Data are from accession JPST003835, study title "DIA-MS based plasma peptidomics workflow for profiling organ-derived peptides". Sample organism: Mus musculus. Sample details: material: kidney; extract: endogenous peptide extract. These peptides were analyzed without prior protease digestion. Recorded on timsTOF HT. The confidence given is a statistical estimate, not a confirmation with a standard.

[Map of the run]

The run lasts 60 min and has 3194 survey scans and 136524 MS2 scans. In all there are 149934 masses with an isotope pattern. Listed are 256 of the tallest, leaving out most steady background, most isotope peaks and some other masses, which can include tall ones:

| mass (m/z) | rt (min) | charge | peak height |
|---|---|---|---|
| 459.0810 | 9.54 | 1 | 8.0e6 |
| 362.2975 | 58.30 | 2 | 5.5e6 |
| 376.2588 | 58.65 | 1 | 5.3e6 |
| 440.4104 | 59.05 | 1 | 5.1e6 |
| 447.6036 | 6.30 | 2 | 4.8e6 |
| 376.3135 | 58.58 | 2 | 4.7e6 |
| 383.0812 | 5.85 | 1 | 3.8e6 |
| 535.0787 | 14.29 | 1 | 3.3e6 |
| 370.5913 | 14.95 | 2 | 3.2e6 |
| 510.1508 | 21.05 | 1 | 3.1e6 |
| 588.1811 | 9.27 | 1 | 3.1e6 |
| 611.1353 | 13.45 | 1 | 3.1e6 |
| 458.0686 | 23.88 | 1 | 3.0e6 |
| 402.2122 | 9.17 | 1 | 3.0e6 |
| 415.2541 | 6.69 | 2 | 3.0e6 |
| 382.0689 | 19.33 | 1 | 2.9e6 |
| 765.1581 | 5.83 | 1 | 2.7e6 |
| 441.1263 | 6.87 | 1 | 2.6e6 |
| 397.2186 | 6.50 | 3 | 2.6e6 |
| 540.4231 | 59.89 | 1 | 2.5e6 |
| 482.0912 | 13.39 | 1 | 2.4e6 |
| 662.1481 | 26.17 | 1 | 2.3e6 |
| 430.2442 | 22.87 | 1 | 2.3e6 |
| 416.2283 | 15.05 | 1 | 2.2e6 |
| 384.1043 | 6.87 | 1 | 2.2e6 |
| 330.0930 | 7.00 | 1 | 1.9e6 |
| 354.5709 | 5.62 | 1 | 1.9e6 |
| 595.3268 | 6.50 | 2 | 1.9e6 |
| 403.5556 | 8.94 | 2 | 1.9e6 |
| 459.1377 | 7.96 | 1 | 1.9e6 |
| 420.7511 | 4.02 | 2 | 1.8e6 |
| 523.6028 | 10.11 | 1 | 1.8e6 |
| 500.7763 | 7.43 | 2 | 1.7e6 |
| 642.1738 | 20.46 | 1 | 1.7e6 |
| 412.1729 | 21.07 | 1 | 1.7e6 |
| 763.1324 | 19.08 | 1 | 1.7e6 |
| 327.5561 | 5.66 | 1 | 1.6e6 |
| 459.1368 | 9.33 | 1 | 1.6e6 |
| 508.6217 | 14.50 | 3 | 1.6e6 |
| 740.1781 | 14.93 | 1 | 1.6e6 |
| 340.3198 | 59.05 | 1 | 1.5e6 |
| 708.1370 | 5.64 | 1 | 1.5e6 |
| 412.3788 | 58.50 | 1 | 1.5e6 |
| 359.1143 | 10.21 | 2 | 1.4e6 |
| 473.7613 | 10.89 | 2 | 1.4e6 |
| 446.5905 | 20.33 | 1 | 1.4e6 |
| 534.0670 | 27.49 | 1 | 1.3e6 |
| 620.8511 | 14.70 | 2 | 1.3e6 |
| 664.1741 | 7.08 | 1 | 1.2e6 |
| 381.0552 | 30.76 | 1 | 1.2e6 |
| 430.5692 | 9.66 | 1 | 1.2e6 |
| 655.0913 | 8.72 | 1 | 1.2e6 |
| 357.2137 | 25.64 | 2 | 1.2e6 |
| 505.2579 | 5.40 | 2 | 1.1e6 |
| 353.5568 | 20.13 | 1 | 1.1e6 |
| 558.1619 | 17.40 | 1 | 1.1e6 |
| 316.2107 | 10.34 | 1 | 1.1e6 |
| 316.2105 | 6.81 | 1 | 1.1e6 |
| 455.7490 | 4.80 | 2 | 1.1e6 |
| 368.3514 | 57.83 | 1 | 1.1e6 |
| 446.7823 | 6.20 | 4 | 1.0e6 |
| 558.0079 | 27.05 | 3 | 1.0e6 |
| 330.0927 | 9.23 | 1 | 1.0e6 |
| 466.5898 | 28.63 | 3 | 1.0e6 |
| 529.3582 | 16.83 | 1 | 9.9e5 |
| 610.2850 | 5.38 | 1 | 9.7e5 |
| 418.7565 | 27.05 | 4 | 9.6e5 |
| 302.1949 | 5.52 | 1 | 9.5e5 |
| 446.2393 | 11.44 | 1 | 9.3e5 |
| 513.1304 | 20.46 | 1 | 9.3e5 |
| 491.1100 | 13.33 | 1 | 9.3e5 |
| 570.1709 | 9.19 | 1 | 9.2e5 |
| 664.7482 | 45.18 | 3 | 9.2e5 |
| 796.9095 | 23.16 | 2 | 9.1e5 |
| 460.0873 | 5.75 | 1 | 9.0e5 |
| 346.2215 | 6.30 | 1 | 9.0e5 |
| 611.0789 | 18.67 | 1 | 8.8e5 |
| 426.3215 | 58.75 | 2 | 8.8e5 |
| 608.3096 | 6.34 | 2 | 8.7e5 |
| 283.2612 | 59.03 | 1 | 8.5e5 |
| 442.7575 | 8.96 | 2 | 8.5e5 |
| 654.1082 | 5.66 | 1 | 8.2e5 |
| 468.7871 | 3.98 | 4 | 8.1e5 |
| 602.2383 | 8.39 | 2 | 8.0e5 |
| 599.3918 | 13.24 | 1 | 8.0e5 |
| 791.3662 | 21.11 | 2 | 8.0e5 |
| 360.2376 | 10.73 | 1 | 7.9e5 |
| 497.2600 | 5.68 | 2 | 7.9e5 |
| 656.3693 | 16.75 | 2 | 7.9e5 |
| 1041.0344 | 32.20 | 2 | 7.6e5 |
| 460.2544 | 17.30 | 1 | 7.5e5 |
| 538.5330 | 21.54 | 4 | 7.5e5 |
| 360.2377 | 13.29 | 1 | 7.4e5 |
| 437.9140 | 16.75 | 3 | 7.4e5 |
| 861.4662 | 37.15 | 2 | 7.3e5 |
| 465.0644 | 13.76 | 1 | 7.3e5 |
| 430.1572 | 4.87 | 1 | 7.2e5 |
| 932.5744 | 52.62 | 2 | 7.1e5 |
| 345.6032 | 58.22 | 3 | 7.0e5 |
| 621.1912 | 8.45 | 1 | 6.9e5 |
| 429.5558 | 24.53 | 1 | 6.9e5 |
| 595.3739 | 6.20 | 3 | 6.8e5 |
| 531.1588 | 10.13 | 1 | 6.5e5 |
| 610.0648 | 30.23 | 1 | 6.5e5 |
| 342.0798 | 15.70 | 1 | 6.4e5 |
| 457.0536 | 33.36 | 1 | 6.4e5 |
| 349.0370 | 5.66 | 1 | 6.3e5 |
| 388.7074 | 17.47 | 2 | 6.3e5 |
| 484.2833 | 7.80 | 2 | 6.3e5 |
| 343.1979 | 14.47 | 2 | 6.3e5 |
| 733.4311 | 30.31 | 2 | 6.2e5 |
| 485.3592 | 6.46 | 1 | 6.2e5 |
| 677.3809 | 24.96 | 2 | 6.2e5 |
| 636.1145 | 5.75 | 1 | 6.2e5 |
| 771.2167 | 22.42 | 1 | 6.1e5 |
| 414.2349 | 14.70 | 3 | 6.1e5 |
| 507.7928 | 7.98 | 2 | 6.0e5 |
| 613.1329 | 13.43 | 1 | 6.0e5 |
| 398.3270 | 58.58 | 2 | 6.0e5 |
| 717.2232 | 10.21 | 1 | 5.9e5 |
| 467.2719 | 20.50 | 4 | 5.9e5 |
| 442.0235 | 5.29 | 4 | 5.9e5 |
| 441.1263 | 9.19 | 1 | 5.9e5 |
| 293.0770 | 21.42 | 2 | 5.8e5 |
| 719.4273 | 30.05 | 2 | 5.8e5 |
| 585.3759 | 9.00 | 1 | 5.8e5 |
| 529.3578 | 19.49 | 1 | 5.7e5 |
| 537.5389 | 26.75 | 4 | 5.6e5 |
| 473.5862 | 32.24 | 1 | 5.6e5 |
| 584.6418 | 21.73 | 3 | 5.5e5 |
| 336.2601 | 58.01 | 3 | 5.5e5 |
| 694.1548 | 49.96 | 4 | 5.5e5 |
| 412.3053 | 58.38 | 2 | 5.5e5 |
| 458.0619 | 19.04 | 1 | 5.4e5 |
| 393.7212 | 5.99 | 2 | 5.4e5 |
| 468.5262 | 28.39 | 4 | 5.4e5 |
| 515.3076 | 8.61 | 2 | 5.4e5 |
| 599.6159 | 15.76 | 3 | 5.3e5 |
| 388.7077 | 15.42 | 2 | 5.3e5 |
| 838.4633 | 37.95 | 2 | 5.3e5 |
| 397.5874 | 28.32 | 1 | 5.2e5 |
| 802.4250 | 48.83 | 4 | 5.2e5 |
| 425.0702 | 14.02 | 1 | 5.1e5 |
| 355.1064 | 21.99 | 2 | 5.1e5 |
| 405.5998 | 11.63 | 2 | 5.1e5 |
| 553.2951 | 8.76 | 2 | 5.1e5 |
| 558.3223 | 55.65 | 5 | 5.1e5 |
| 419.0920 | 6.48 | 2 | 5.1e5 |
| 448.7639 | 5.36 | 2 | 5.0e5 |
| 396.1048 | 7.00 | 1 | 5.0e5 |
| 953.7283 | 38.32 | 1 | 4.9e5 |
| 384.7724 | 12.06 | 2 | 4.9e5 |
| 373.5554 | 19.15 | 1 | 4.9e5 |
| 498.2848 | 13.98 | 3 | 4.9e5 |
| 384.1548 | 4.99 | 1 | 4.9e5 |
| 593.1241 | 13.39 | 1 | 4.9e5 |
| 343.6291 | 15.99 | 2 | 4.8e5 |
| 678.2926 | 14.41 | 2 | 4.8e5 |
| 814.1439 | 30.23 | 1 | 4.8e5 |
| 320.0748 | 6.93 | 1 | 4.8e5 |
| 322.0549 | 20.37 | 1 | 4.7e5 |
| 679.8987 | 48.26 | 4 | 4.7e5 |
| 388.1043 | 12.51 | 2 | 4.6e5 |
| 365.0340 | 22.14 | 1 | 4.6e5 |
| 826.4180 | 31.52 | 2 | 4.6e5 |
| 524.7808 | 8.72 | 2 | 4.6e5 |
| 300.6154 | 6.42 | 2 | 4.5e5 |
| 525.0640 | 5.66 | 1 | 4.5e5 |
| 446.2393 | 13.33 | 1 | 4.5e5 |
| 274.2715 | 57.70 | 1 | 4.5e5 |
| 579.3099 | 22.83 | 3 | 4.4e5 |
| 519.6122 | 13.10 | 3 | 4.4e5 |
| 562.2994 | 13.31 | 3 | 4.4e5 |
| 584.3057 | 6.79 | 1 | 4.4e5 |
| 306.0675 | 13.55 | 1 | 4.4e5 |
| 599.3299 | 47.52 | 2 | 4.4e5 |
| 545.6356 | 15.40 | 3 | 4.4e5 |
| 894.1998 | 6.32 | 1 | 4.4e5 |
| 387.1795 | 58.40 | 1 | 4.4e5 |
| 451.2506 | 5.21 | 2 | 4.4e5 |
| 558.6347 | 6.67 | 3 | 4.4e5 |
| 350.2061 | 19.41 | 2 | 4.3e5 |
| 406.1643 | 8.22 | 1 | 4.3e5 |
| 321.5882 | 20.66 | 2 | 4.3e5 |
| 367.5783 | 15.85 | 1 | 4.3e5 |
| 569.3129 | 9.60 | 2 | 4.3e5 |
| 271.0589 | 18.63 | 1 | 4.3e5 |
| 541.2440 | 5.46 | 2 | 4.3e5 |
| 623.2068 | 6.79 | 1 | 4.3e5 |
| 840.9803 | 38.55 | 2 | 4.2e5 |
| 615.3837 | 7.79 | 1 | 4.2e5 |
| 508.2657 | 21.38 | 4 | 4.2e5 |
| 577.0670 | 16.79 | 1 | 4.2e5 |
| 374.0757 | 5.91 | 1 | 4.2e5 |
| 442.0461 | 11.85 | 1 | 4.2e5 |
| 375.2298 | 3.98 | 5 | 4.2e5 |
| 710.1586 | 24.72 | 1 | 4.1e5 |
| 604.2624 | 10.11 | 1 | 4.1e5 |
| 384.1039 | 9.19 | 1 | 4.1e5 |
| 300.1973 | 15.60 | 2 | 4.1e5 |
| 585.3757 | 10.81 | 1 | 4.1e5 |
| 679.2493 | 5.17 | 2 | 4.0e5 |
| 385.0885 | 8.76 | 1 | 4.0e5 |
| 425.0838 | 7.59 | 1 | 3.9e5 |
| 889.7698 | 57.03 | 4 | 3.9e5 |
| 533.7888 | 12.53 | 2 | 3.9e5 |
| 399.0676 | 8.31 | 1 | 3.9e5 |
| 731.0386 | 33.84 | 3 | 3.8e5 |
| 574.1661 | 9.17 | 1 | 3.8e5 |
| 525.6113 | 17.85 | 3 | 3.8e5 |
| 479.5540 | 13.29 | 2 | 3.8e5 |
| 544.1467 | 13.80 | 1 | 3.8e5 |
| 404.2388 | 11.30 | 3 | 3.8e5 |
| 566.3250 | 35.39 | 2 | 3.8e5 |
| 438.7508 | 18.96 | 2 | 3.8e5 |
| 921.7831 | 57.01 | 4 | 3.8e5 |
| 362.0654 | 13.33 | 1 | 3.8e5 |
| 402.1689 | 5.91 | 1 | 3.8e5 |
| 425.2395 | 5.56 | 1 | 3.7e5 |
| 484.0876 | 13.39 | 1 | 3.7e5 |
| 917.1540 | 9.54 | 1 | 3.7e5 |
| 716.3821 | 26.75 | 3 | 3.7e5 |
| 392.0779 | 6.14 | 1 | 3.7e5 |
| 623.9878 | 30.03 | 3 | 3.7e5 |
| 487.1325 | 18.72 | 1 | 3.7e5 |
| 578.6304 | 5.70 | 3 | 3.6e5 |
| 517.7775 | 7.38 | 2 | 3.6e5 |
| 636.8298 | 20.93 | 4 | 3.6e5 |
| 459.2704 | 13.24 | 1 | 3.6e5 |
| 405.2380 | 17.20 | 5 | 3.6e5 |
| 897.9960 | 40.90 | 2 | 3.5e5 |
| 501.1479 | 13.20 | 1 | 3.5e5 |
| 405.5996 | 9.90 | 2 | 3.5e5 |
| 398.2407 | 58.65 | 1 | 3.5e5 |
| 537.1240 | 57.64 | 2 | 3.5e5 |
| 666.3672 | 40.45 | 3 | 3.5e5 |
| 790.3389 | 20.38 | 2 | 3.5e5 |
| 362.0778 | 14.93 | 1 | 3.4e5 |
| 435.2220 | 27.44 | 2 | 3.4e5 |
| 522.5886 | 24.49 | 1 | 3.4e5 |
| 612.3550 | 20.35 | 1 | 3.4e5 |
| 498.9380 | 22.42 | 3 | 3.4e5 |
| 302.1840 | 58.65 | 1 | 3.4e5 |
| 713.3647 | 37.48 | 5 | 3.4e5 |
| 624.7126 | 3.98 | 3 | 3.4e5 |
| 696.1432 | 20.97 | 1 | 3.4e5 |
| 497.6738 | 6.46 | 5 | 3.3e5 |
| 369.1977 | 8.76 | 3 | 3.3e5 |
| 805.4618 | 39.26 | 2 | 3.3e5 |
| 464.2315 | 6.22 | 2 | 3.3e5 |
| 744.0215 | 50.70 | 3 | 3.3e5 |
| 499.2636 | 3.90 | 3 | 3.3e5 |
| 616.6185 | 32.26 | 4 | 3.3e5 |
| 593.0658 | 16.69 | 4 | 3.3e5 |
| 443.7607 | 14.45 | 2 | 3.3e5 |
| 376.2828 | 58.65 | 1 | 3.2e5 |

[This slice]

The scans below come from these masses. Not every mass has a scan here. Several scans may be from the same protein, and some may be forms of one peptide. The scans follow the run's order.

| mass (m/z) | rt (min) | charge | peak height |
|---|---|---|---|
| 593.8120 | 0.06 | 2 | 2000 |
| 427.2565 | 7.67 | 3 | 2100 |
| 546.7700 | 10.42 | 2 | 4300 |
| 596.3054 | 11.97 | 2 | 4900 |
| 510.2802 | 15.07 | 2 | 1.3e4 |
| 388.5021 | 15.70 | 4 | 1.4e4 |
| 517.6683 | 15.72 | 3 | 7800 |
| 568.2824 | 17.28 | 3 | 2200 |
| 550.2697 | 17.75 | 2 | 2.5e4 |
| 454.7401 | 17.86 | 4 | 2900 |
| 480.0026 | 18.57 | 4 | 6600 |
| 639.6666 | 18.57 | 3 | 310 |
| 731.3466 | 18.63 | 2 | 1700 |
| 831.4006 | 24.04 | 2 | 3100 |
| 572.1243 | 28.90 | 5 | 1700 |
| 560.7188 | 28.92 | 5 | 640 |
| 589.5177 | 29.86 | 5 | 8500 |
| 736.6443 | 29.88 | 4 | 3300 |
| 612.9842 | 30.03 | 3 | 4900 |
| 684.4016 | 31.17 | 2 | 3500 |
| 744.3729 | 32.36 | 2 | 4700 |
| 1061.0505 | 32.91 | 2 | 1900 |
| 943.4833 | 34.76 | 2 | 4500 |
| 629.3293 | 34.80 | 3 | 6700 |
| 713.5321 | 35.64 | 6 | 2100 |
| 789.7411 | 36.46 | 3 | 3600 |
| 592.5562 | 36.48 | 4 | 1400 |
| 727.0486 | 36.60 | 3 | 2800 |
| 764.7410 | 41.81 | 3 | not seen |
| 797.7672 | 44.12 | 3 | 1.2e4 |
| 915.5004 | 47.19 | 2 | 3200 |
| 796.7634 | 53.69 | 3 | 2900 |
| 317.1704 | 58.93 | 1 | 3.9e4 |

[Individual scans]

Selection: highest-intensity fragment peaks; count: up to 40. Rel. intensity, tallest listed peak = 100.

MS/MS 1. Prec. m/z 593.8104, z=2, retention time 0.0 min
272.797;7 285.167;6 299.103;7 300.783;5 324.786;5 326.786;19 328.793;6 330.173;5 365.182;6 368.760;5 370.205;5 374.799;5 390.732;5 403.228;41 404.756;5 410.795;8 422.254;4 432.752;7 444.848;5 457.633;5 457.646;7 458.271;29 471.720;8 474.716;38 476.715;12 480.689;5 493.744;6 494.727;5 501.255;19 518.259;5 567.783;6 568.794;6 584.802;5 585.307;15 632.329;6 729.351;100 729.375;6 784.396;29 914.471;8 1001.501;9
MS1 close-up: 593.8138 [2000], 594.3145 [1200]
Fragment matches:
403.228 → y3
518.259 → y4
729.351 → y7
365.182 → y7^2
914.471 → y9
1001.501 → y10
501.255 → y10^2
330.173 → b4
458.271 → b5
784.396 → b9
584.802 → p-H2O^2
585.307 → p-NH3^2
Ranked matches:
1. GKSGKPGGDVRE: 0.99
Source protein: Succinyl-CoA:3-ketoacid coenzyme A transferase 1, mitochondrial (Oxct1, Q9D0K2)

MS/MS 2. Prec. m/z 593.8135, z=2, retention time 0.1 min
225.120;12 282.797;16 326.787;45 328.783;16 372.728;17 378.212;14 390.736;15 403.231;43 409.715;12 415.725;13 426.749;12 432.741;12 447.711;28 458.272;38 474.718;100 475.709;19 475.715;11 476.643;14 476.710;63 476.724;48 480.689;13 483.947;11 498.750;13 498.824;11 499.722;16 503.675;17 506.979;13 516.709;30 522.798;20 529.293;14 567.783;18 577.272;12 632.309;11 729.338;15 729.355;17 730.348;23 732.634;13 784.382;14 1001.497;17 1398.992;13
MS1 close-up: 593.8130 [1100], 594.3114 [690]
The same precursor as scan 1 and at about the same time. The peaks in common include scan 1's b5, b9, y3, y7 and y10.
Fragment matches:
403.231 → y3
632.309 → y6
729.355 → y7
1001.497 → y10
458.272 → b5
784.382 → b9
Ranked matches:
1. GKSGKPGGDVRE: 0.90
Source protein: Succinyl-CoA:3-ketoacid coenzyme A transferase 1, mitochondrial (Oxct1, Q9D0K2)

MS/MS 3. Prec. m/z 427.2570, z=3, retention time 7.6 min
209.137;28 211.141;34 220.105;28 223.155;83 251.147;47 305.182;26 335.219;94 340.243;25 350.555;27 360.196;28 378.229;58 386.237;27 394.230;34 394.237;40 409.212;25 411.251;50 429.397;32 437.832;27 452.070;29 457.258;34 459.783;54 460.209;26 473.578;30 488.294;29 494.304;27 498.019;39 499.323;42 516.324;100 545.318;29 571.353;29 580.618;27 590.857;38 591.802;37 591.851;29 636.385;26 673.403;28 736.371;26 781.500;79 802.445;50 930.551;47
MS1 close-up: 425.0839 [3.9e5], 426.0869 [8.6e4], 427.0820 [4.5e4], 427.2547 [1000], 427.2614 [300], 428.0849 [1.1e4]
Fragment matches:
360.196 → y3
488.294 → y4
545.318 → y5
673.403 → y6
802.445 → y7
930.551 → y8
590.857 → y10^2
394.237 → y10^3
457.258 → y8-NH3^2
209.137 → a2
Ranked matches:
1. VHLKEKGKPLM: 0.99
Source protein: NAD-dependent malic enzyme, mitochondrial (Me2, Q99KE1)

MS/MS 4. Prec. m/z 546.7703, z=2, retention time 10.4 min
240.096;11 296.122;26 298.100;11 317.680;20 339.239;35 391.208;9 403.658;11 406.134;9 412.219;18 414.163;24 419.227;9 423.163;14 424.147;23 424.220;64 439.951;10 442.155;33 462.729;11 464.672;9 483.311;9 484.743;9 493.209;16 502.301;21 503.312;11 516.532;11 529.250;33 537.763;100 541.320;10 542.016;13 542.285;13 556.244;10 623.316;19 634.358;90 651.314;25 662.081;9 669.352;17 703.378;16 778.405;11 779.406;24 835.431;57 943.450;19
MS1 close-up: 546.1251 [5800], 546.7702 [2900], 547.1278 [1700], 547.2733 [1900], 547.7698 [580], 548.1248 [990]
Fragment matches:
296.122 → y2
424.220 → y3
634.358 → y5
317.680 → y5^2
778.405 → y7
835.431 → y8
556.244 → b6
703.378 → y6-H2O
240.096 → b2-H2O
298.100 → b3-NH3
442.155 → b5-NH3
651.314 → b7-H2O
779.406 → b8-H2O
943.450 → b9-NH3
537.763 → p-H2O^2
339.239 → internal PIK
502.301 → internal PIKY
Ranked matches:
1. QEGGSPIKYN: 0.99
Source protein: Succinyl-CoA:3-ketoacid coenzyme A transferase 1, mitochondrial (Oxct1, Q9D0K2)

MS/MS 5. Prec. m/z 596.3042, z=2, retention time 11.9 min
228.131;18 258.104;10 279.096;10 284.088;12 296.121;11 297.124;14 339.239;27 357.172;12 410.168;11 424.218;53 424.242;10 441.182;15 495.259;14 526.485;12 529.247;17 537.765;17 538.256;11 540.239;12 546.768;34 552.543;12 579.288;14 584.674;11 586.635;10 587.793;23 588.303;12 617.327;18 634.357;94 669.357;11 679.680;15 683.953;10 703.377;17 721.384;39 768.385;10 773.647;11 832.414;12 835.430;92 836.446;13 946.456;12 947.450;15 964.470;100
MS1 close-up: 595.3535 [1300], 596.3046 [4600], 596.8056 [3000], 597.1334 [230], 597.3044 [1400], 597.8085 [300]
Relative to scan 4, the neutral mass is about 99.07 Da heavier. Shared peaks include that scan's y2, y3, y5 and y8.
Fragment matches:
296.121 → y2
424.218 → y3
634.357 → y5
721.384 → y6
835.430 → y8
964.470 → y9
546.768 → y10^2
228.131 → b2
357.172 → b3
768.385 → b8
279.096 → y2-NH3
617.327 → y5-NH3
703.377 → y6-H2O
946.456 → y9-H2O
947.450 → y9-NH3
537.765 → y10-H2O^2
538.256 → y10-NH3^2
540.239 → b6-H2O
587.793 → p-NH3^2
339.239 → internal PIK
Ranked matches:
1. VQEGGSPIKYN: 0.99
Source protein: Succinyl-CoA:3-ketoacid coenzyme A transferase 1, mitochondrial (Oxct1, Q9D0K2)

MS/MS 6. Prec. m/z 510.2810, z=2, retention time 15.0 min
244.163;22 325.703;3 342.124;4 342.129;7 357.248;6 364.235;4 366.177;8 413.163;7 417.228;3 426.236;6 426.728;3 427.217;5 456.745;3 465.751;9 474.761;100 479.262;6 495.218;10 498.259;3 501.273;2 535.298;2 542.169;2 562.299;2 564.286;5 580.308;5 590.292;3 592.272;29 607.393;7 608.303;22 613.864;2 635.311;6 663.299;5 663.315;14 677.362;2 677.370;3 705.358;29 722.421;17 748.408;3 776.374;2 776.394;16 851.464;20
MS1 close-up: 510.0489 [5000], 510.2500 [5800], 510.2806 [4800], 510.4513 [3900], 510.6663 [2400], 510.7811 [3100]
Fragment matches:
244.163 → y2
357.248 → y3
607.393 → y5
722.421 → y6
851.464 → y7
426.236 → y7^2
474.761 → y8^2
413.163 → b4
663.315 → b6
776.394 → b7
417.228 → y7-H2O^2
465.751 → y8-H2O^2
635.311 → a6
501.273 → p-H2O^2
342.129 → internal PED
364.235 → internal IHI
366.177 → internal DIH
479.262 → internal DIHI
495.218 → internal EDIH
592.272 → internal PEDIH
705.358 → internal PEDIHI
Ranked matches:
1. APEDIHIPK: 0.99
Source protein: Succinyl-CoA:3-ketoacid coenzyme A transferase 1, mitochondrial (Oxct1, Q9D0K2)

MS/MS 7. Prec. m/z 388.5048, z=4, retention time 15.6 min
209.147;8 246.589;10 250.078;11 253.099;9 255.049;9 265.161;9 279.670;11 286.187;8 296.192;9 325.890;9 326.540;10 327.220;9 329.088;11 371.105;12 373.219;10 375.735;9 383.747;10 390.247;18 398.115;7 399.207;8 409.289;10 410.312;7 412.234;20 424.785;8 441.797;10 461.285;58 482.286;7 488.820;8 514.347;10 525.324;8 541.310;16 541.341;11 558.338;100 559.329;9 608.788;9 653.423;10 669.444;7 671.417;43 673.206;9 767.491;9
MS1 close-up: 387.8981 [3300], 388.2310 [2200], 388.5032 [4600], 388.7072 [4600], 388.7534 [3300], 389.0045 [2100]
Fragment matches:
390.247 → y3
461.285 → y4
558.338 → y5
279.670 → y5^2
671.417 → y6
286.187 → y2-NH3
373.219 → y3-NH3
541.310 → y5-NH3
488.820 → b8-NH3^2
412.234 → internal PKW
525.324 → internal PKWL
Ranked matches:
1. KVPKWLKLPASKR: 0.90
Source protein: Tether containing UBX domain for GLUT4 (Aspscr1, Q8VBT9)

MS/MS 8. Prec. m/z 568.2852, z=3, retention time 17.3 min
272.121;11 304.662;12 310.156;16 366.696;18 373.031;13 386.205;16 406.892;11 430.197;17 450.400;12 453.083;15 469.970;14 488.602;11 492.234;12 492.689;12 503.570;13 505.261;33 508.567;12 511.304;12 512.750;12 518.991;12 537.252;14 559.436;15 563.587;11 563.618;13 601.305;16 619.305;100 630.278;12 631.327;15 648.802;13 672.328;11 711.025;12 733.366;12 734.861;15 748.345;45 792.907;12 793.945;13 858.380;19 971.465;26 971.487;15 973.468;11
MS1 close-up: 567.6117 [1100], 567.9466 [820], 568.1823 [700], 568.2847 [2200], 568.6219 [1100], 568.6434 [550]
Fragment matches:
505.261 → y5
619.305 → y6
310.156 → y6^2
366.696 → y7^2
672.328 → b6
858.380 → b8
971.465 → b9
386.205 → internal AGKE
Ranked matches:
1. LKDEADADLINAGKET: 0.90
Source protein: Succinyl-CoA:3-ketoacid coenzyme A transferase 1, mitochondrial (Oxct1, Q9D0K2)

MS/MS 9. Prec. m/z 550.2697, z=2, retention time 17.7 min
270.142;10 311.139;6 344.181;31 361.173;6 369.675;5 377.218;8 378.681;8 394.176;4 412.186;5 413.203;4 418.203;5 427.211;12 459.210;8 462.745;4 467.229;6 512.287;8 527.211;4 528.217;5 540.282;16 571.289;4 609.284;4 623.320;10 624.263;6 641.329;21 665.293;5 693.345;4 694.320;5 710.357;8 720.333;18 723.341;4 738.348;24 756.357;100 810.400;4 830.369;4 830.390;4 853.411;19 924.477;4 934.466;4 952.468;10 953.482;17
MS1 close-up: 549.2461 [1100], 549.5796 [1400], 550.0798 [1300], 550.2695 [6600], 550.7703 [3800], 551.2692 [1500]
Fragment matches:
344.181 → y3
459.210 → y4
377.218 → b3
540.282 → b4
641.329 → b5
756.357 → b6
378.681 → b6^2
853.411 → b7
427.211 → b7^2
952.468 → b8
623.320 → b5-H2O
738.348 → b6-H2O
369.675 → b6-H2O^2
418.203 → b7-H2O^2
934.466 → b8-H2O
512.287 → a4
924.477 → a8
311.139 → internal FY
394.176 → internal FYT-H2O
412.186 → internal FYT
413.203 → internal TDPV
527.211 → internal FYTD
Ranked matches:
1. TKFYTDPVE: 0.99
Source protein: Succinyl-CoA:3-ketoacid coenzyme A transferase 1, mitochondrial (Oxct1, Q9D0K2)

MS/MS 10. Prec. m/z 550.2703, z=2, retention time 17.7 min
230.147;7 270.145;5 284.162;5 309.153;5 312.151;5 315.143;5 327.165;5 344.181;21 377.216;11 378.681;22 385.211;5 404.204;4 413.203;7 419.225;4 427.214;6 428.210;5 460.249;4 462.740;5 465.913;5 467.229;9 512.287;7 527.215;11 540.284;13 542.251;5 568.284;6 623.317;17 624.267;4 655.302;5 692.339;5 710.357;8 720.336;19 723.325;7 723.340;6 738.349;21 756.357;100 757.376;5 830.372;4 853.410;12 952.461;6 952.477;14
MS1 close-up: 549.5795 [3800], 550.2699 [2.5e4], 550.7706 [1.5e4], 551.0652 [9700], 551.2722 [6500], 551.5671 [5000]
The same precursor as scan 9 and at about the same time. Shared peaks include that scan's b3, b4, b6, b6^2, b7, b7^2, b8 and y3.
Fragment matches:
344.181 → y3
723.325 → y6
230.147 → b2
377.216 → b3
540.284 → b4
756.357 → b6
378.681 → b6^2
853.410 → b7
427.214 → b7^2
952.477 → b8
542.251 → y5-H2O
623.317 → b5-H2O
738.349 → b6-H2O
512.287 → a4
413.203 → internal TDPV
527.215 → internal FYTD
Ranked matches:
1. TKFYTDPVE: 0.99
Source protein: Succinyl-CoA:3-ketoacid coenzyme A transferase 1, mitochondrial (Oxct1, Q9D0K2)

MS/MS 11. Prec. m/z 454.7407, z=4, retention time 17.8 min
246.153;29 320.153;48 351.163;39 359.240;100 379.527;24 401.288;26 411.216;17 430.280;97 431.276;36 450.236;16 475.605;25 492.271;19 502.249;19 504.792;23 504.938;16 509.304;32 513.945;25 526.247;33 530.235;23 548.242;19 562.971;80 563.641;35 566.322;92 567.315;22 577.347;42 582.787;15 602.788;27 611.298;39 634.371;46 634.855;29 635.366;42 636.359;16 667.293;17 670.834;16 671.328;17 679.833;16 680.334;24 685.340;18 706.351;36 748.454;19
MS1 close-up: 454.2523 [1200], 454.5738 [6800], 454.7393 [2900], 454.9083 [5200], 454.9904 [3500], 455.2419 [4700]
Fragment matches:
246.153 → y2
359.240 → y3
430.280 → y4
577.347 → y5
634.371 → y6
509.304 → y9^2
566.322 → y10^2
634.855 → y11^2
475.605 → y12^3
513.945 → y13^3
562.971 → y14^3
548.242 → b4
530.235 → b4-H2O
667.293 → b5-H2O
526.247 → b8-H2O^2
582.787 → b9-H2O^2
611.298 → b10-H2O^2
450.236 → p-H2O^4
Ranked matches:
1. EFDRHNNRIGFALAR: 0.99
Source protein: Renin-1 (Ren1, P06281) (or a close relative)

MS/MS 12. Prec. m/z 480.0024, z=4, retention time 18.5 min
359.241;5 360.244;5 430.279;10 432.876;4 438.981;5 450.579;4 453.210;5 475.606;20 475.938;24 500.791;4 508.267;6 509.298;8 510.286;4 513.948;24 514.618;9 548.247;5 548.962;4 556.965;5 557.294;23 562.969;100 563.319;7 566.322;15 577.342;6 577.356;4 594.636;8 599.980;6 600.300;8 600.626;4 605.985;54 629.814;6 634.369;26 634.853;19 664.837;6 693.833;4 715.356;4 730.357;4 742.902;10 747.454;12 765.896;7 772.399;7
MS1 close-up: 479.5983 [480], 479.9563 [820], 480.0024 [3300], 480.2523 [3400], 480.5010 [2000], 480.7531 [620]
Relative to scan 11, the neutral mass is about 101.05 Da heavier. The peaks in common include that scan's y5, y6, y9^2, y10^2, y11^2, y12^3, y13^3 and y14^3.
Fragment matches:
359.241 → y3
430.279 → y4
577.342 → y5
634.369 → y6
747.454 → y7
509.298 → y9^2
566.322 → y10^2
634.853 → y11^2
475.606 → y12^3
513.948 → y13^3
562.969 → y14^3
605.985 → y15^3
500.791 → y9-NH3^2
548.247 → internal EFDR
475.938 → y12^3 isotope
Ranked matches:
1. TEFDRHNNRIGFALAR: 0.99
Source protein: Renin-1 (Ren1, P06281) (or a close relative)

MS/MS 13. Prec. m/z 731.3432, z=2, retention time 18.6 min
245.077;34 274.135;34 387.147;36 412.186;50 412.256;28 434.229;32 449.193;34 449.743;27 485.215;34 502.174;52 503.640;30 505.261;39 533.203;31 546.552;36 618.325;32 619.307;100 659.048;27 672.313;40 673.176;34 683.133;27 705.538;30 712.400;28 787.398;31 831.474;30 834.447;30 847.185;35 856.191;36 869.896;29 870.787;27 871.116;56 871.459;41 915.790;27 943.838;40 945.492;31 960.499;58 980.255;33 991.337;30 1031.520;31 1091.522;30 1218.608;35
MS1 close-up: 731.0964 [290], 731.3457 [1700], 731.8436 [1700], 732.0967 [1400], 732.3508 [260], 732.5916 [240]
Fragment matches:
434.229 → y4
505.261 → y5
619.307 → y6
960.499 → y9
1031.520 → y10
245.077 → b2
502.174 → b5
412.256 → internal LINA
Ranked matches:
1. DEADADLINAGKET: 0.90
Source protein: Succinyl-CoA:3-ketoacid coenzyme A transferase 1, mitochondrial (Oxct1, Q9D0K2)

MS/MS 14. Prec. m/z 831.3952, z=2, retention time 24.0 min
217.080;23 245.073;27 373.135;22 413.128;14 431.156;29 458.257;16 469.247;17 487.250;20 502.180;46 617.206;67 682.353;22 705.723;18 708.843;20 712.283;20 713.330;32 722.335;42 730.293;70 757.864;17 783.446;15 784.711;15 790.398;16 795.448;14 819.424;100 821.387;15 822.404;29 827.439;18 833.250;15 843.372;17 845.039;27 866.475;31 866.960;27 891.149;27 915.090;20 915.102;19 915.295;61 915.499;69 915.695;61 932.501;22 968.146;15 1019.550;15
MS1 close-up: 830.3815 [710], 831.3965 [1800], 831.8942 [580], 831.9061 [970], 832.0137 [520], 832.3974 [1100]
Compared with scan 13, the neutral mass is about 200.10 Da heavier. Recurring here: that scan's b2 and b5. Shifted by that mass: scan 13's y6 to 819.424 (y8 here).
Fragment matches:
819.424 → y8
932.501 → y9
245.073 → b2
502.180 → b5
617.206 → b6
730.293 → b7
843.372 → b8
722.335 → b14^2
413.128 → b4-H2O
712.283 → b7-H2O
713.330 → b14-H2O^2
217.080 → a2
822.404 → p-H2O^2
373.135 → internal ADAD
Ranked matches:
1. DEADADLINAGKETVT: 0.90
Source protein: Succinyl-CoA:3-ketoacid coenzyme A transferase 1, mitochondrial (Oxct1, Q9D0K2)

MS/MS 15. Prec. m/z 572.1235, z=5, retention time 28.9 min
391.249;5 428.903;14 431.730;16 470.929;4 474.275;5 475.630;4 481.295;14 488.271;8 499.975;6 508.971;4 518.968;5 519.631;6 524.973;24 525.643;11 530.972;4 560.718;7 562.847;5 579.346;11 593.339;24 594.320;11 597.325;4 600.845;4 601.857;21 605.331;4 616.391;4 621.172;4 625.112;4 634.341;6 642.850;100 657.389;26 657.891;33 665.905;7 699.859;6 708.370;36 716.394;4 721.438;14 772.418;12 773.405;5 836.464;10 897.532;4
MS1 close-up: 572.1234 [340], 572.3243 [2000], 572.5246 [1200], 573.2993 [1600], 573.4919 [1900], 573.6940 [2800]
Fragment matches:
716.394 → y6
594.320 → y10^2
642.850 → y11^2
428.903 → y11^3
708.370 → y12^2
772.418 → y13^2
836.464 → y14^2
431.730 → b7^2
488.271 → b8^2
593.339 → b10^2
657.389 → b11^2
721.438 → b12^2
481.295 → b12^3
524.973 → b13^3
634.341 → y11-NH3^2
699.859 → y12-NH3^2
657.891 → b11^2 isotope
Ranked matches:
1. RTATFERIPLKKMPSVREILEERG: 0.90
Source protein: Renin-1 (Ren1, P06281)

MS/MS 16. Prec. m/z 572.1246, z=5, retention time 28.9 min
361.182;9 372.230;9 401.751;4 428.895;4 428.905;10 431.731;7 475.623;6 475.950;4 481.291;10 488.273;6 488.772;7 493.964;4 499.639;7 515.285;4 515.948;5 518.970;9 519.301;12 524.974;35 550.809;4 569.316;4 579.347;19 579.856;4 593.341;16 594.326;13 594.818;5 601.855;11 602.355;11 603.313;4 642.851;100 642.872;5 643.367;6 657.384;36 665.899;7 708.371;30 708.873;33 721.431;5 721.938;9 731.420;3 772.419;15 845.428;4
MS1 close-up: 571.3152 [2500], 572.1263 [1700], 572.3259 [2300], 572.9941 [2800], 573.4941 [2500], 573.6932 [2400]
The same precursor as scan 15 and at about the same time. Shared peaks include scan 15's b12^2, b12^3, b13^3, y10^2, y11^2, y11^3, y12^2 and y13^2.
Fragment matches:
361.182 → y3
603.313 → y5
845.428 → y7
550.809 → y9^2
594.326 → y10^2
642.851 → y11^2
428.905 → y11^3
708.371 → y12^2
772.419 → y13^2
515.285 → y13^3
431.731 → b7^2
488.273 → b8^2
593.341 → b10^2
657.384 → b11^2
721.431 → b12^2
481.291 → b12^3
524.974 → b13^3
488.772 → b8^2 isotope
708.873 → y12^2 isotope
Ranked matches:
1. RTATFERIPLKKMPSVREILEERG: 0.90
Source protein: Renin-1 (Ren1, P06281)

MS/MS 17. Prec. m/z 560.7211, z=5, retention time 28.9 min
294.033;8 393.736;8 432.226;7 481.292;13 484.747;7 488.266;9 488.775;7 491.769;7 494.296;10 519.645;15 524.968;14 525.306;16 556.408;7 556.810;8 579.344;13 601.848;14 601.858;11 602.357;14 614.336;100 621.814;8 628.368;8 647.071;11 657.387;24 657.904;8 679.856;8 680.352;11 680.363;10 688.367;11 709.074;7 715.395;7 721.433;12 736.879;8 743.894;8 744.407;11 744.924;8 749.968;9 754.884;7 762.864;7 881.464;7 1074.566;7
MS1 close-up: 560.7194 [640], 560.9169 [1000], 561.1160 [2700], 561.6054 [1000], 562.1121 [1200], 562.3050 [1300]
Against scan 15, the neutral mass is about 57.01 Da lighter. Recurring here: scan 15's b8^2, b11^2, b12^2, b12^3 and b13^3. Moved by the same mass, divided by the ion's charge: that scan's y11^2 to 614.336 (y10^2 here), y12^2 to 679.856 (y11^2 here).
Fragment matches:
614.336 → y10^2
679.856 → y11^2
743.894 → y12^2
488.266 → b8^2
657.387 → b11^2
721.433 → b12^2
481.292 → b12^3
524.968 → b13^3
556.810 → y9-H2O^2
525.306 → b13^3 isotope
680.352 → y11^2 isotope
680.363 → y11^2 isotope
Ranked matches:
1. RTATFERIPLKKMPSVREILEER: 0.60
Source protein: Renin-1 (Ren1, P06281), if the peptide is right

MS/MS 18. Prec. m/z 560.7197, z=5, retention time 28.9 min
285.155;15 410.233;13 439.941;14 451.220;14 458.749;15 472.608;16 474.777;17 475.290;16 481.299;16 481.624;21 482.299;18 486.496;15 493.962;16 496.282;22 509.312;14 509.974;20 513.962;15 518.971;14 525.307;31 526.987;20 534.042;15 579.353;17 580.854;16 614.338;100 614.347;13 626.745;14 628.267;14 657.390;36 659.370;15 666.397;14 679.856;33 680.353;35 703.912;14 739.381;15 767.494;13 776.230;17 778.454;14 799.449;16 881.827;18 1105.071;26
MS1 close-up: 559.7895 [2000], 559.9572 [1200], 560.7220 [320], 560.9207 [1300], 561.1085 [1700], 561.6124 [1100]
Relative to scan 15, the neutral mass is about 57.02 Da lighter. Recurring here: that scan's b11^2 and b12^3. Shifted by that mass, divided by the ion's charge: that scan's y6 to 659.370 (y5 here), y11^2 to 614.338 (y10^2 here), y12^2 to 679.856 (y11^2 here).
Fragment matches:
659.370 → y5
614.338 → y10^2
679.856 → y11^2
496.282 → y12^3
881.827 → y22^3
657.390 → b11^2
481.299 → b12^3
799.449 → y13-NH3^2
778.454 → b13-NH3^2
680.353 → y11^2 isotope
Ranked matches:
1. RTATFERIPLKKMPSVREILEER: 0.60
Source protein: Renin-1 (Ren1, P06281), if the peptide is right

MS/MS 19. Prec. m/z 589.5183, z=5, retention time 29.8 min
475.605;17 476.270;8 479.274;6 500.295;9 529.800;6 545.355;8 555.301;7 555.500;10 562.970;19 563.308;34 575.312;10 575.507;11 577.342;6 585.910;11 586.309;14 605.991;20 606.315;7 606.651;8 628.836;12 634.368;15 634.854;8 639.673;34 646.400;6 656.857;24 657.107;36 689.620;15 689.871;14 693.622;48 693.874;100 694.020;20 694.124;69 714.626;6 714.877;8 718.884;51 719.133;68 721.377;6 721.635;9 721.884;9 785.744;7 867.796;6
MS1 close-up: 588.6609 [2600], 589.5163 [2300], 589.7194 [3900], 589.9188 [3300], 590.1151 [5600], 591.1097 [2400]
Against scan 12, the neutral mass is about 1026.57 Da heavier. Shared peaks include scan 12's y5, y6, y11^2, y12^3, y14^3 and y15^3.
Fragment matches:
577.342 → y5
634.368 → y6
634.854 → y11^2
475.605 → y12^3
562.970 → y14^3
605.991 → y15^3
639.673 → y16^3
694.020 → y17^3
785.744 → y19^3
575.312 → y23^5
693.874 → b11-H2O^2
585.910 → p-H2O^5
545.355 → internal FIRK
563.308 → y14^3 isotope
575.507 → y23^5 isotope
Ranked matches:
1. ATFIRKFYTEFDRHNNRIGFALAR: 0.90
Source protein: Renin-1 (Ren1, P06281) (or a close relative)

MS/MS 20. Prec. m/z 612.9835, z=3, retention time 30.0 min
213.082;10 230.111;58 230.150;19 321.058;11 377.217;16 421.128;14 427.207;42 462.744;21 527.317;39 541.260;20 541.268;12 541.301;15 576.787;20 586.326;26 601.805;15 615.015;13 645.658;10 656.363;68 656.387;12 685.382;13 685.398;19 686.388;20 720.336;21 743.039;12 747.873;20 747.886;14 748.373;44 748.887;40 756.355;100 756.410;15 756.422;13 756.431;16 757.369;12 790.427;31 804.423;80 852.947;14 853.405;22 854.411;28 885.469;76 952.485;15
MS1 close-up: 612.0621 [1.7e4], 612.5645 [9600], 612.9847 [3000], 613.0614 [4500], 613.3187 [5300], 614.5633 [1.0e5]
Relative to scan 10, the neutral mass is about 737.40 Da heavier. Recurring here: that scan's b2, b3, b6, b7, b7^2 and b8.
Fragment matches:
230.111 → y2
586.326 → y5
685.382 → y6
756.422 → y7
885.469 → y8
541.301 → y10^2
230.150 → b2
377.217 → b3
756.355 → b6
853.405 → b7
427.207 → b7^2
952.485 → b8
541.260 → b9^2
576.787 → b10^2
747.873 → b13^2
804.423 → b14^2
852.947 → b15^2
Ranked matches:
1. TKFYTDPVEAVKDIPN: 0.99
Source protein: Succinyl-CoA:3-ketoacid coenzyme A transferase 1, mitochondrial (Oxct1, Q9D0K2)

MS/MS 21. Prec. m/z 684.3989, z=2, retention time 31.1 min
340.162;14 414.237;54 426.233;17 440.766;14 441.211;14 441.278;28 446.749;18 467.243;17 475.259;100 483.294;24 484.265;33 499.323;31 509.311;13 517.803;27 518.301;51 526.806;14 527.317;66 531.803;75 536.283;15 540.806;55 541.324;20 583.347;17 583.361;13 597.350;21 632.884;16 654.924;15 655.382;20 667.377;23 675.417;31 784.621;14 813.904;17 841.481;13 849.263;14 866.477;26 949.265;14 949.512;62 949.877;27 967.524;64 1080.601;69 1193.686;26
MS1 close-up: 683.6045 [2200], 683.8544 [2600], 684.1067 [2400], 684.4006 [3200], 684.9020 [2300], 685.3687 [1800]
Fragment matches:
841.481 → y9
414.237 → b4
527.317 → b5
866.477 → b9
967.524 → b10
484.265 → b10^2
1080.601 → b11
540.806 → b11^2
1193.686 → b12
597.350 → b12^2
509.311 → b5-H2O
949.512 → b10-H2O
475.259 → b10-H2O^2
531.803 → b11-H2O^2
499.323 → a5
340.162 → internal PNGA
441.211 → internal PNGAT
Ranked matches:
1. AVKDIPNGATLLVG: 0.90
Source protein: Succinyl-CoA:3-ketoacid coenzyme A transferase 1, mitochondrial (Oxct1, Q9D0K2)

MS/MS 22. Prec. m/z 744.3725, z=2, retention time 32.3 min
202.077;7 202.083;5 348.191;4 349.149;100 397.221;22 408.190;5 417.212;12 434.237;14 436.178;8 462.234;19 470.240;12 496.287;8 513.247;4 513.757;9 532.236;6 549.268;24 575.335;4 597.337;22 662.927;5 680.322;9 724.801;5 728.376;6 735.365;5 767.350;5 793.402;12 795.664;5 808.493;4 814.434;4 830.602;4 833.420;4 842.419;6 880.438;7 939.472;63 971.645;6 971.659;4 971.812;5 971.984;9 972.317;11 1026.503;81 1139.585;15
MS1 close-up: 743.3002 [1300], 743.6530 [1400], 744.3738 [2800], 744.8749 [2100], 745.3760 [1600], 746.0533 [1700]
Fragment matches:
397.221 → y3
496.287 → y4
597.337 → y5
728.376 → y6
842.419 → y7
939.472 → y8
470.240 → y8^2
1026.503 → y9
513.757 → y9^2
1139.585 → y10
202.083 → b2
349.149 → b3
462.234 → b4
549.268 → b5
532.236 → b5-NH3
434.237 → a4
735.365 → p-H2O^2
348.191 → internal FIS
680.322 → internal PNMTVH
Ranked matches:
1. SNFISPNMTVHLQ: 0.99
Source protein: Succinyl-CoA:3-ketoacid coenzyme A transferase 1, mitochondrial (Oxct1, Q9D0K2)

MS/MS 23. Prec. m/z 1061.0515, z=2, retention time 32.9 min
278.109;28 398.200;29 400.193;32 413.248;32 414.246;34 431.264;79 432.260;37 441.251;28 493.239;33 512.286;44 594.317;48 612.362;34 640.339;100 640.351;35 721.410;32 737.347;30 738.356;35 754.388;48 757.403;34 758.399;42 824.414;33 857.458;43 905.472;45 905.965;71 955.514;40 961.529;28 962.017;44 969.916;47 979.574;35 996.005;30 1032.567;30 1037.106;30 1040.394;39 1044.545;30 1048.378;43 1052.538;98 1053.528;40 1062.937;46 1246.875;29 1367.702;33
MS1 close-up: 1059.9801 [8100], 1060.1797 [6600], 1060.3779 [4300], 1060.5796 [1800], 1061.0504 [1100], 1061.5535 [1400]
Fragment matches:
431.264 → y4
594.317 → y5
955.514 → y8
1367.702 → y12
441.251 → b4
512.286 → b5
640.339 → b6
754.388 → b7
413.248 → y4-H2O
1053.528 → y9-NH3
737.347 → b7-NH3
1052.538 → p-NH3^2
Ranked matches:
1. AQIQAQNPSIDVVYYNKGL: 0.90
Source protein: Sideroflexin-3 (Sfxn3, Q91V61)

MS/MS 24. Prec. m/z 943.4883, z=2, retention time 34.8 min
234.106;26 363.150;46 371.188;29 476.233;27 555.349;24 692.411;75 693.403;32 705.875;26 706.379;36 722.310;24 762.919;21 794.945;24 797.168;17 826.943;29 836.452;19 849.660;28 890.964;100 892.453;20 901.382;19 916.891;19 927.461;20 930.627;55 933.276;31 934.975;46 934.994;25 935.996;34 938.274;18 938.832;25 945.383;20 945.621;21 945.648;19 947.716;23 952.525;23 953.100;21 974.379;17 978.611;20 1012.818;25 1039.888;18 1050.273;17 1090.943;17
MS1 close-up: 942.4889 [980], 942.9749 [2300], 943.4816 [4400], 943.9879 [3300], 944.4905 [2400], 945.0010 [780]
Fragment matches:
234.106 → y2
363.150 → y3
476.233 → y4
722.310 → y6
555.349 → b5
692.411 → b6
952.525 → b8
705.875 → b12^2
826.943 → b14^2
890.964 → b15^2
934.975 → p-NH3^2
706.379 → b12^2 isotope
Ranked matches:
1. ALKEIHPYLVMDLEQS: 0.99
Source protein: Apoptosis-associated speck-like protein containing a CARD (Pycard, Q9EPB4)

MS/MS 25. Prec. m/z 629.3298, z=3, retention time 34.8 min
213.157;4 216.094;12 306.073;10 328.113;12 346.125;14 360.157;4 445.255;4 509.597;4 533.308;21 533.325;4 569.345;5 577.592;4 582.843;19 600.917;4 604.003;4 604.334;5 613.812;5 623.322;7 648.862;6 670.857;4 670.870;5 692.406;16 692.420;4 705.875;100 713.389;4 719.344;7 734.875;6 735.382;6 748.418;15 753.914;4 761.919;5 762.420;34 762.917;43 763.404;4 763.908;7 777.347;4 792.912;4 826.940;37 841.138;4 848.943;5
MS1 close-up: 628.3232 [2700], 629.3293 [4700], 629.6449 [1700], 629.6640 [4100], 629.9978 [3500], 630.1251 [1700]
Same neutral mass as scan 24, in a different charge state and at about the same time. Recurring here: scan 24's b6, b12^2 and b14^2.
Fragment matches:
692.406 → b6
533.308 → b9^2
582.843 → b10^2
705.875 → b12^2
762.420 → b13^2
826.940 → b14^2
346.125 → y3-NH3
623.322 → p-H2O^3
360.157 → internal MDL
719.344 → internal PYLVMD
762.917 → b13^2 isotope
Ranked matches:
1. ALKEIHPYLVMDLEQS: 0.90
Source protein: Apoptosis-associated speck-like protein containing a CARD (Pycard, Q9EPB4)

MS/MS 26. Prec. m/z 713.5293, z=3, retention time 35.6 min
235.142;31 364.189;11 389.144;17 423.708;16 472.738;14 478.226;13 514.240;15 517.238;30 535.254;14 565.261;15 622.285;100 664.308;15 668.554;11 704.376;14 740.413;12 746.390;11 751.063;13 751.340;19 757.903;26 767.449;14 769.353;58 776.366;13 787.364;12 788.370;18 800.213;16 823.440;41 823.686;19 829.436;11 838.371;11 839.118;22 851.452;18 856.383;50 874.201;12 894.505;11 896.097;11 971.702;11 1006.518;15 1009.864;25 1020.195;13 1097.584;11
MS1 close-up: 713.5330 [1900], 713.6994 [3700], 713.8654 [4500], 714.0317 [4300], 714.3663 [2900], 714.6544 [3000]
Fragment matches: -
Ranked matches: not identified

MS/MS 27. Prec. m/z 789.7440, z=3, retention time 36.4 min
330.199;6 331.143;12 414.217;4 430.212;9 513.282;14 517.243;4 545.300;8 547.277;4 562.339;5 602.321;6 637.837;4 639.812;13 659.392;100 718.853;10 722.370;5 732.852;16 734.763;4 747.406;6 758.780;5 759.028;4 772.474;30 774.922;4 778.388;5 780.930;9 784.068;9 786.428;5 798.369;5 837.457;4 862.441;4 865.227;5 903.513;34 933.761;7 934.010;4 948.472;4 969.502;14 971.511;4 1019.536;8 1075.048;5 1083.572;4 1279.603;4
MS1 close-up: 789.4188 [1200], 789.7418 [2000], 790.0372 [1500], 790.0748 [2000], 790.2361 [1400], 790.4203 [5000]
Fragment matches:
562.339 → y5
659.392 → y6
330.199 → y6^2
772.474 → y7
903.513 → y8
545.300 → y9^2
602.321 → y10^2
637.837 → y11^2
969.502 → y17^2
331.143 → b3
430.212 → b4
517.243 → b5
547.277 → b10^2
639.812 → b12^2
732.852 → b13^2
798.369 → b14^2
784.068 → p-NH3^3
414.217 → internal PGKM
513.282 → internal PGKMV
Ranked matches:
1. AMQVSKYGDLANWMIPGKMVK: 0.99
Source protein: Succinyl-CoA:3-ketoacid coenzyme A transferase 1, mitochondrial (Oxct1, Q9D0K2)

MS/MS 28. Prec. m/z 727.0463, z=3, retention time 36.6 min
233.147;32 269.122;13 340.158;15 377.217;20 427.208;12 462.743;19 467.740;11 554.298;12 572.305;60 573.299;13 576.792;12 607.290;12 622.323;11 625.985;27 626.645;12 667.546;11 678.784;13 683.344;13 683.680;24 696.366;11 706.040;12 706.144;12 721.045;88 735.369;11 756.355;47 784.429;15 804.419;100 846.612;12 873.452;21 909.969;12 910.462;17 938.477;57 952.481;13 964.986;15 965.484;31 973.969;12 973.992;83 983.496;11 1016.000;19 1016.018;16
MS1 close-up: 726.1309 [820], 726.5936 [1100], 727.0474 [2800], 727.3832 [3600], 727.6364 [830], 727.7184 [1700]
Relative to scan 20, this peptide measures about 342.19 Da heavier. The peaks in common include that scan's b3, b6, b7^2, b8 and b14^2. Shifted by that mass: scan 20's y2 to 572.305 (y6 here).
Fragment matches:
233.147 → y2
572.305 → y6
377.217 → b3
756.355 → b6
427.208 → b7^2
952.481 → b8
804.419 → b14^2
909.969 → b16^2
938.477 → b17^2
973.992 → b18^2
554.298 → y6-H2O
467.740 → b8-H2O^2
964.986 → b18-H2O^2
965.484 → b18-NH3^2
1016.000 → b19-NH3^2
721.045 → p-H2O^3
Ranked matches:
1. TKFYTDPVEAVKDIPNGATL: 0.90
Source protein: Succinyl-CoA:3-ketoacid coenzyme A transferase 1, mitochondrial (Oxct1, Q9D0K2)

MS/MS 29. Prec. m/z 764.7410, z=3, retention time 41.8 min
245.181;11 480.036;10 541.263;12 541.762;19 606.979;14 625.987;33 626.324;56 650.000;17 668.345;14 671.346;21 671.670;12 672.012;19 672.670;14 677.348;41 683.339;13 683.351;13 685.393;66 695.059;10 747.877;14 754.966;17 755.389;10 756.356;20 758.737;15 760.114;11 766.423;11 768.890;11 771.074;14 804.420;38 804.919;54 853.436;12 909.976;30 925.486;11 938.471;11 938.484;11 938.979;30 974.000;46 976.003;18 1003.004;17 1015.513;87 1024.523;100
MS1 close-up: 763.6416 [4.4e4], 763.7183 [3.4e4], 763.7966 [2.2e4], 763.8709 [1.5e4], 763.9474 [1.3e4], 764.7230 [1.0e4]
Against scan 28, the neutral mass is about 113.08 Da heavier. Recurring here: scan 28's b6, b14^2, b16^2, b17^2 and b18^2. Moved by the same mass: scan 28's y6 to 685.393 (y7 here).
Fragment matches:
245.181 → y2
685.393 → y7
756.356 → b6
541.263 → b9^2
626.324 → b11^2
747.877 → b13^2
804.420 → b14^2
909.976 → b16^2
938.484 → b17^2
974.000 → b18^2
1024.523 → b19^2
1015.513 → b19-H2O^2
758.737 → p-H2O^3
804.919 → b14^2 isotope
Ranked matches:
1. TKFYTDPVEAVKDIPNGATLL: 0.90
Source protein: Succinyl-CoA:3-ketoacid coenzyme A transferase 1, mitochondrial (Oxct1, Q9D0K2)

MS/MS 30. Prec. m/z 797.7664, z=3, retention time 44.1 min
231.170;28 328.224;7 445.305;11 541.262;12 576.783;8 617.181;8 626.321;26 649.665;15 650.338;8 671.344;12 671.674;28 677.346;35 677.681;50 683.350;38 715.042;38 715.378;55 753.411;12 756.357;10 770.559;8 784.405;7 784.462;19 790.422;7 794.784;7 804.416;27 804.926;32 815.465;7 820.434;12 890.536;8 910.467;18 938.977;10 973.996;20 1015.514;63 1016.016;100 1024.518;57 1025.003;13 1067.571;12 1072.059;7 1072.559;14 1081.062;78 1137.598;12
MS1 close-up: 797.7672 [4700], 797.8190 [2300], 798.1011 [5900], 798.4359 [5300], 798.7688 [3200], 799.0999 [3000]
Relative to scan 29, the neutral mass is about 99.08 Da heavier. Recurring here: that scan's b6, b9^2, b11^2, b14^2, b18^2 and b19^2. Shifted by that mass: scan 29's y7 to 784.462 (y8 here).
Fragment matches:
231.170 → y2
445.305 → y4
784.462 → y8
756.357 → b6
541.262 → b9^2
576.783 → b10^2
626.321 → b11^2
804.416 → b14^2
973.996 → b18^2
1024.518 → b19^2
1081.062 → b20^2
1137.598 → b21^2
1015.514 → b19-H2O^2
1016.016 → b19-NH3^2
1072.059 → b20-H2O^2
1072.559 → b20-NH3^2
328.224 → internal TLL
Ranked matches:
1. TKFYTDPVEAVKDIPNGATLLV: 0.90
Source protein: Succinyl-CoA:3-ketoacid coenzyme A transferase 1, mitochondrial (Oxct1, Q9D0K2)

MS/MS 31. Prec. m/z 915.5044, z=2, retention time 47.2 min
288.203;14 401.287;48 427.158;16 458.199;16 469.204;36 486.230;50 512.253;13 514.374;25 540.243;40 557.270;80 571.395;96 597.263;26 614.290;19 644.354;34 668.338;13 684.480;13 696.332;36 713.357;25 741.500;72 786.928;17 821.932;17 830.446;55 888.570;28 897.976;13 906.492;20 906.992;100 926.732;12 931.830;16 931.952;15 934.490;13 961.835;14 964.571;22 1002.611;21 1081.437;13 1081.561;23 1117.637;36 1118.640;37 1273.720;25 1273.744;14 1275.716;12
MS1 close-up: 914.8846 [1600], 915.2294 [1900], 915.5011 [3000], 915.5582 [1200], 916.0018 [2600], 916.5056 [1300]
Fragment matches:
288.203 → y2
401.287 → y3
514.374 → y4
571.395 → y5
684.480 → y6
741.500 → y7
888.570 → y8
1002.611 → y9
1117.637 → y10
1273.720 → y12
786.928 → y15^2
830.446 → y16^2
486.230 → b5
557.270 → b6
614.290 → b7
713.357 → b8
821.932 → y16-NH3^2
469.204 → b5-NH3
540.243 → b6-NH3
597.263 → b7-NH3
696.332 → b8-NH3
906.492 → p-H2O^2
906.992 → p-NH3^2
1118.640 → y10 isotope
Ranked matches:
1. AVSNNAGVDNFGLGLLLR: 0.90
Source protein: Succinyl-CoA:3-ketoacid coenzyme A transferase 1, mitochondrial (Oxct1, Q9D0K2)

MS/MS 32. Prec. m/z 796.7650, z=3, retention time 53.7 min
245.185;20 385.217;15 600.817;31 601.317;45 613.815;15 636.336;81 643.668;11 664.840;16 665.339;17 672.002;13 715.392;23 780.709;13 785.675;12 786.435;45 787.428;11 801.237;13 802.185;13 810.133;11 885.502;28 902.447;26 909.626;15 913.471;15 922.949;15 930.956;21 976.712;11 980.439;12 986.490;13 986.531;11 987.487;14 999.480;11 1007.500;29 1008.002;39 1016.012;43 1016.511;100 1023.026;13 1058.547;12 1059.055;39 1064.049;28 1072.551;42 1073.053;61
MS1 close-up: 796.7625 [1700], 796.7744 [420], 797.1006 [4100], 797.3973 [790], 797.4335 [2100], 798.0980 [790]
Fragment matches:
245.185 → y2
715.392 → b7
786.435 → b8
885.502 → b9
600.817 → b12^2
636.336 → b13^2
664.840 → b14^2
902.447 → b18^2
930.956 → b19^2
987.487 → b20^2
1016.012 → b21^2
1072.551 → b22^2
1007.500 → b21-NH3^2
1064.049 → b22-NH3^2
601.317 → b12^2 isotope
665.339 → b14^2 isotope
1008.002 → b21-NH3^2 isotope
1016.511 → b21^2 isotope
1073.053 → b22^2 isotope
Ranked matches:
1. TGVKDLTAVSNNAGVDNFGLGLLL: 0.90
Source protein: Succinyl-CoA:3-ketoacid coenzyme A transferase 1, mitochondrial (Oxct1, Q9D0K2)

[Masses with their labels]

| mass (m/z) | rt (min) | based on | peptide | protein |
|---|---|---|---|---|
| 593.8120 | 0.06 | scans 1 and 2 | GKSGKPGGDVRE | Oxct1 |
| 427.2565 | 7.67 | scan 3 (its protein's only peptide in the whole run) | VHLKEKGKPLM | Me2 (rests on one peptide) |
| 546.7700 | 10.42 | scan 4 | QEGGSPIKYN | Oxct1 |
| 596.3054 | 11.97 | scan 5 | VQEGGSPIKYN | Oxct1 |
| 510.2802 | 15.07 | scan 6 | APEDIHIPK | Oxct1 |
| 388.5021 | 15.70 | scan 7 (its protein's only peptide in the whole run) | KVPKWLKLPASKR | Aspscr1 (rests on one peptide) |
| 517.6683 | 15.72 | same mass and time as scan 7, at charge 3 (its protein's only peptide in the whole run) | KVPKWLKLPASKR | Aspscr1 (rests on one peptide) |
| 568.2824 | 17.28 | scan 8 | LKDEADADLINAGKET | Oxct1 |
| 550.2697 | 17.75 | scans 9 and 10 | TKFYTDPVE | Oxct1 |
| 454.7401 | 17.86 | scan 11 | EFDRHNNRIGFALAR | Ren1 (or a close relative) |
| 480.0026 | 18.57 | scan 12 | TEFDRHNNRIGFALAR | Ren1 (or a close relative) |
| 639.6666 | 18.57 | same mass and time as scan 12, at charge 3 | TEFDRHNNRIGFALAR | Ren1 (or a close relative) |
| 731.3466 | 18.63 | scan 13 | DEADADLINAGKET | Oxct1 |
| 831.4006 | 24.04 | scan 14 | DEADADLINAGKETVT | Oxct1 |
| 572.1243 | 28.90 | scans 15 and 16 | RTATFERIPLKKMPSVREILEERG | Ren1 |
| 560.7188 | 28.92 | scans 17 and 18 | RTATFERIPLKKMPSVREILEER (uncertain) | Ren1, if the peptide is right |
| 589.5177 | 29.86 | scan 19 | ATFIRKFYTEFDRHNNRIGFALAR | Ren1 (or a close relative) |
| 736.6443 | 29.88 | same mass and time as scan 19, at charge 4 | ATFIRKFYTEFDRHNNRIGFALAR | Ren1 (or a close relative) |
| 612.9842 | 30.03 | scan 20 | TKFYTDPVEAVKDIPN | Oxct1 |
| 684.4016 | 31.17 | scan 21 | AVKDIPNGATLLVG | Oxct1 |
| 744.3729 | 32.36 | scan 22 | SNFISPNMTVHLQ | Oxct1 |
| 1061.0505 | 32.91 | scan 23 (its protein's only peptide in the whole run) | AQIQAQNPSIDVVYYNKGL | Sfxn3 (rests on one peptide) |
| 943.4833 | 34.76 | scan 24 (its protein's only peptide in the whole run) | ALKEIHPYLVMDLEQS | Pycard (rests on one peptide) |
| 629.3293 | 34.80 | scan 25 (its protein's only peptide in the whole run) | ALKEIHPYLVMDLEQS | Pycard (rests on one peptide) |
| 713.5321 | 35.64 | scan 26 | not assigned | - |
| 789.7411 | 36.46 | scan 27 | AMQVSKYGDLANWMIPGKMVK | Oxct1 |
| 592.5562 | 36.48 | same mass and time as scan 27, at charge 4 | AMQVSKYGDLANWMIPGKMVK | Oxct1 |
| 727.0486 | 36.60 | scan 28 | TKFYTDPVEAVKDIPNGATL | Oxct1 |
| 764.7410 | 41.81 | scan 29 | TKFYTDPVEAVKDIPNGATLL | Oxct1 |
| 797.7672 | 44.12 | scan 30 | TKFYTDPVEAVKDIPNGATLLV | Oxct1 |
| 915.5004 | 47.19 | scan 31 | AVSNNAGVDNFGLGLLLR | Oxct1 |
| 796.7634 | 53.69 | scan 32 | TGVKDLTAVSNNAGVDNFGLGLLL | Oxct1 |
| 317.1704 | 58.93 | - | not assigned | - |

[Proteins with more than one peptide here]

- Scans 1, 2, 4, 5, 6, 8, 9, 10, 13, 14, 20, 21, 22, 27, 28, 29, 30, 31 and 32: 17 peptides of Succinyl-CoA:3-ketoacid coenzyme A transferase 1, mitochondrial (Oxct1, Q9D0K2). These scans cover residues 40-62, 80-104, 165-175, 255-263, 292-303, 330-342, 355-372 and 401-421 of its 520 residues.
- Scans 11, 12, 15, 16 and 19: 4 peptides of Renin-1 (Ren1, P06281). These scans cover residues 25-48 and 379-402 of its 402 residues. 3 of the peptides could also come from a close relative. Scans 17 and 18 may belong here too.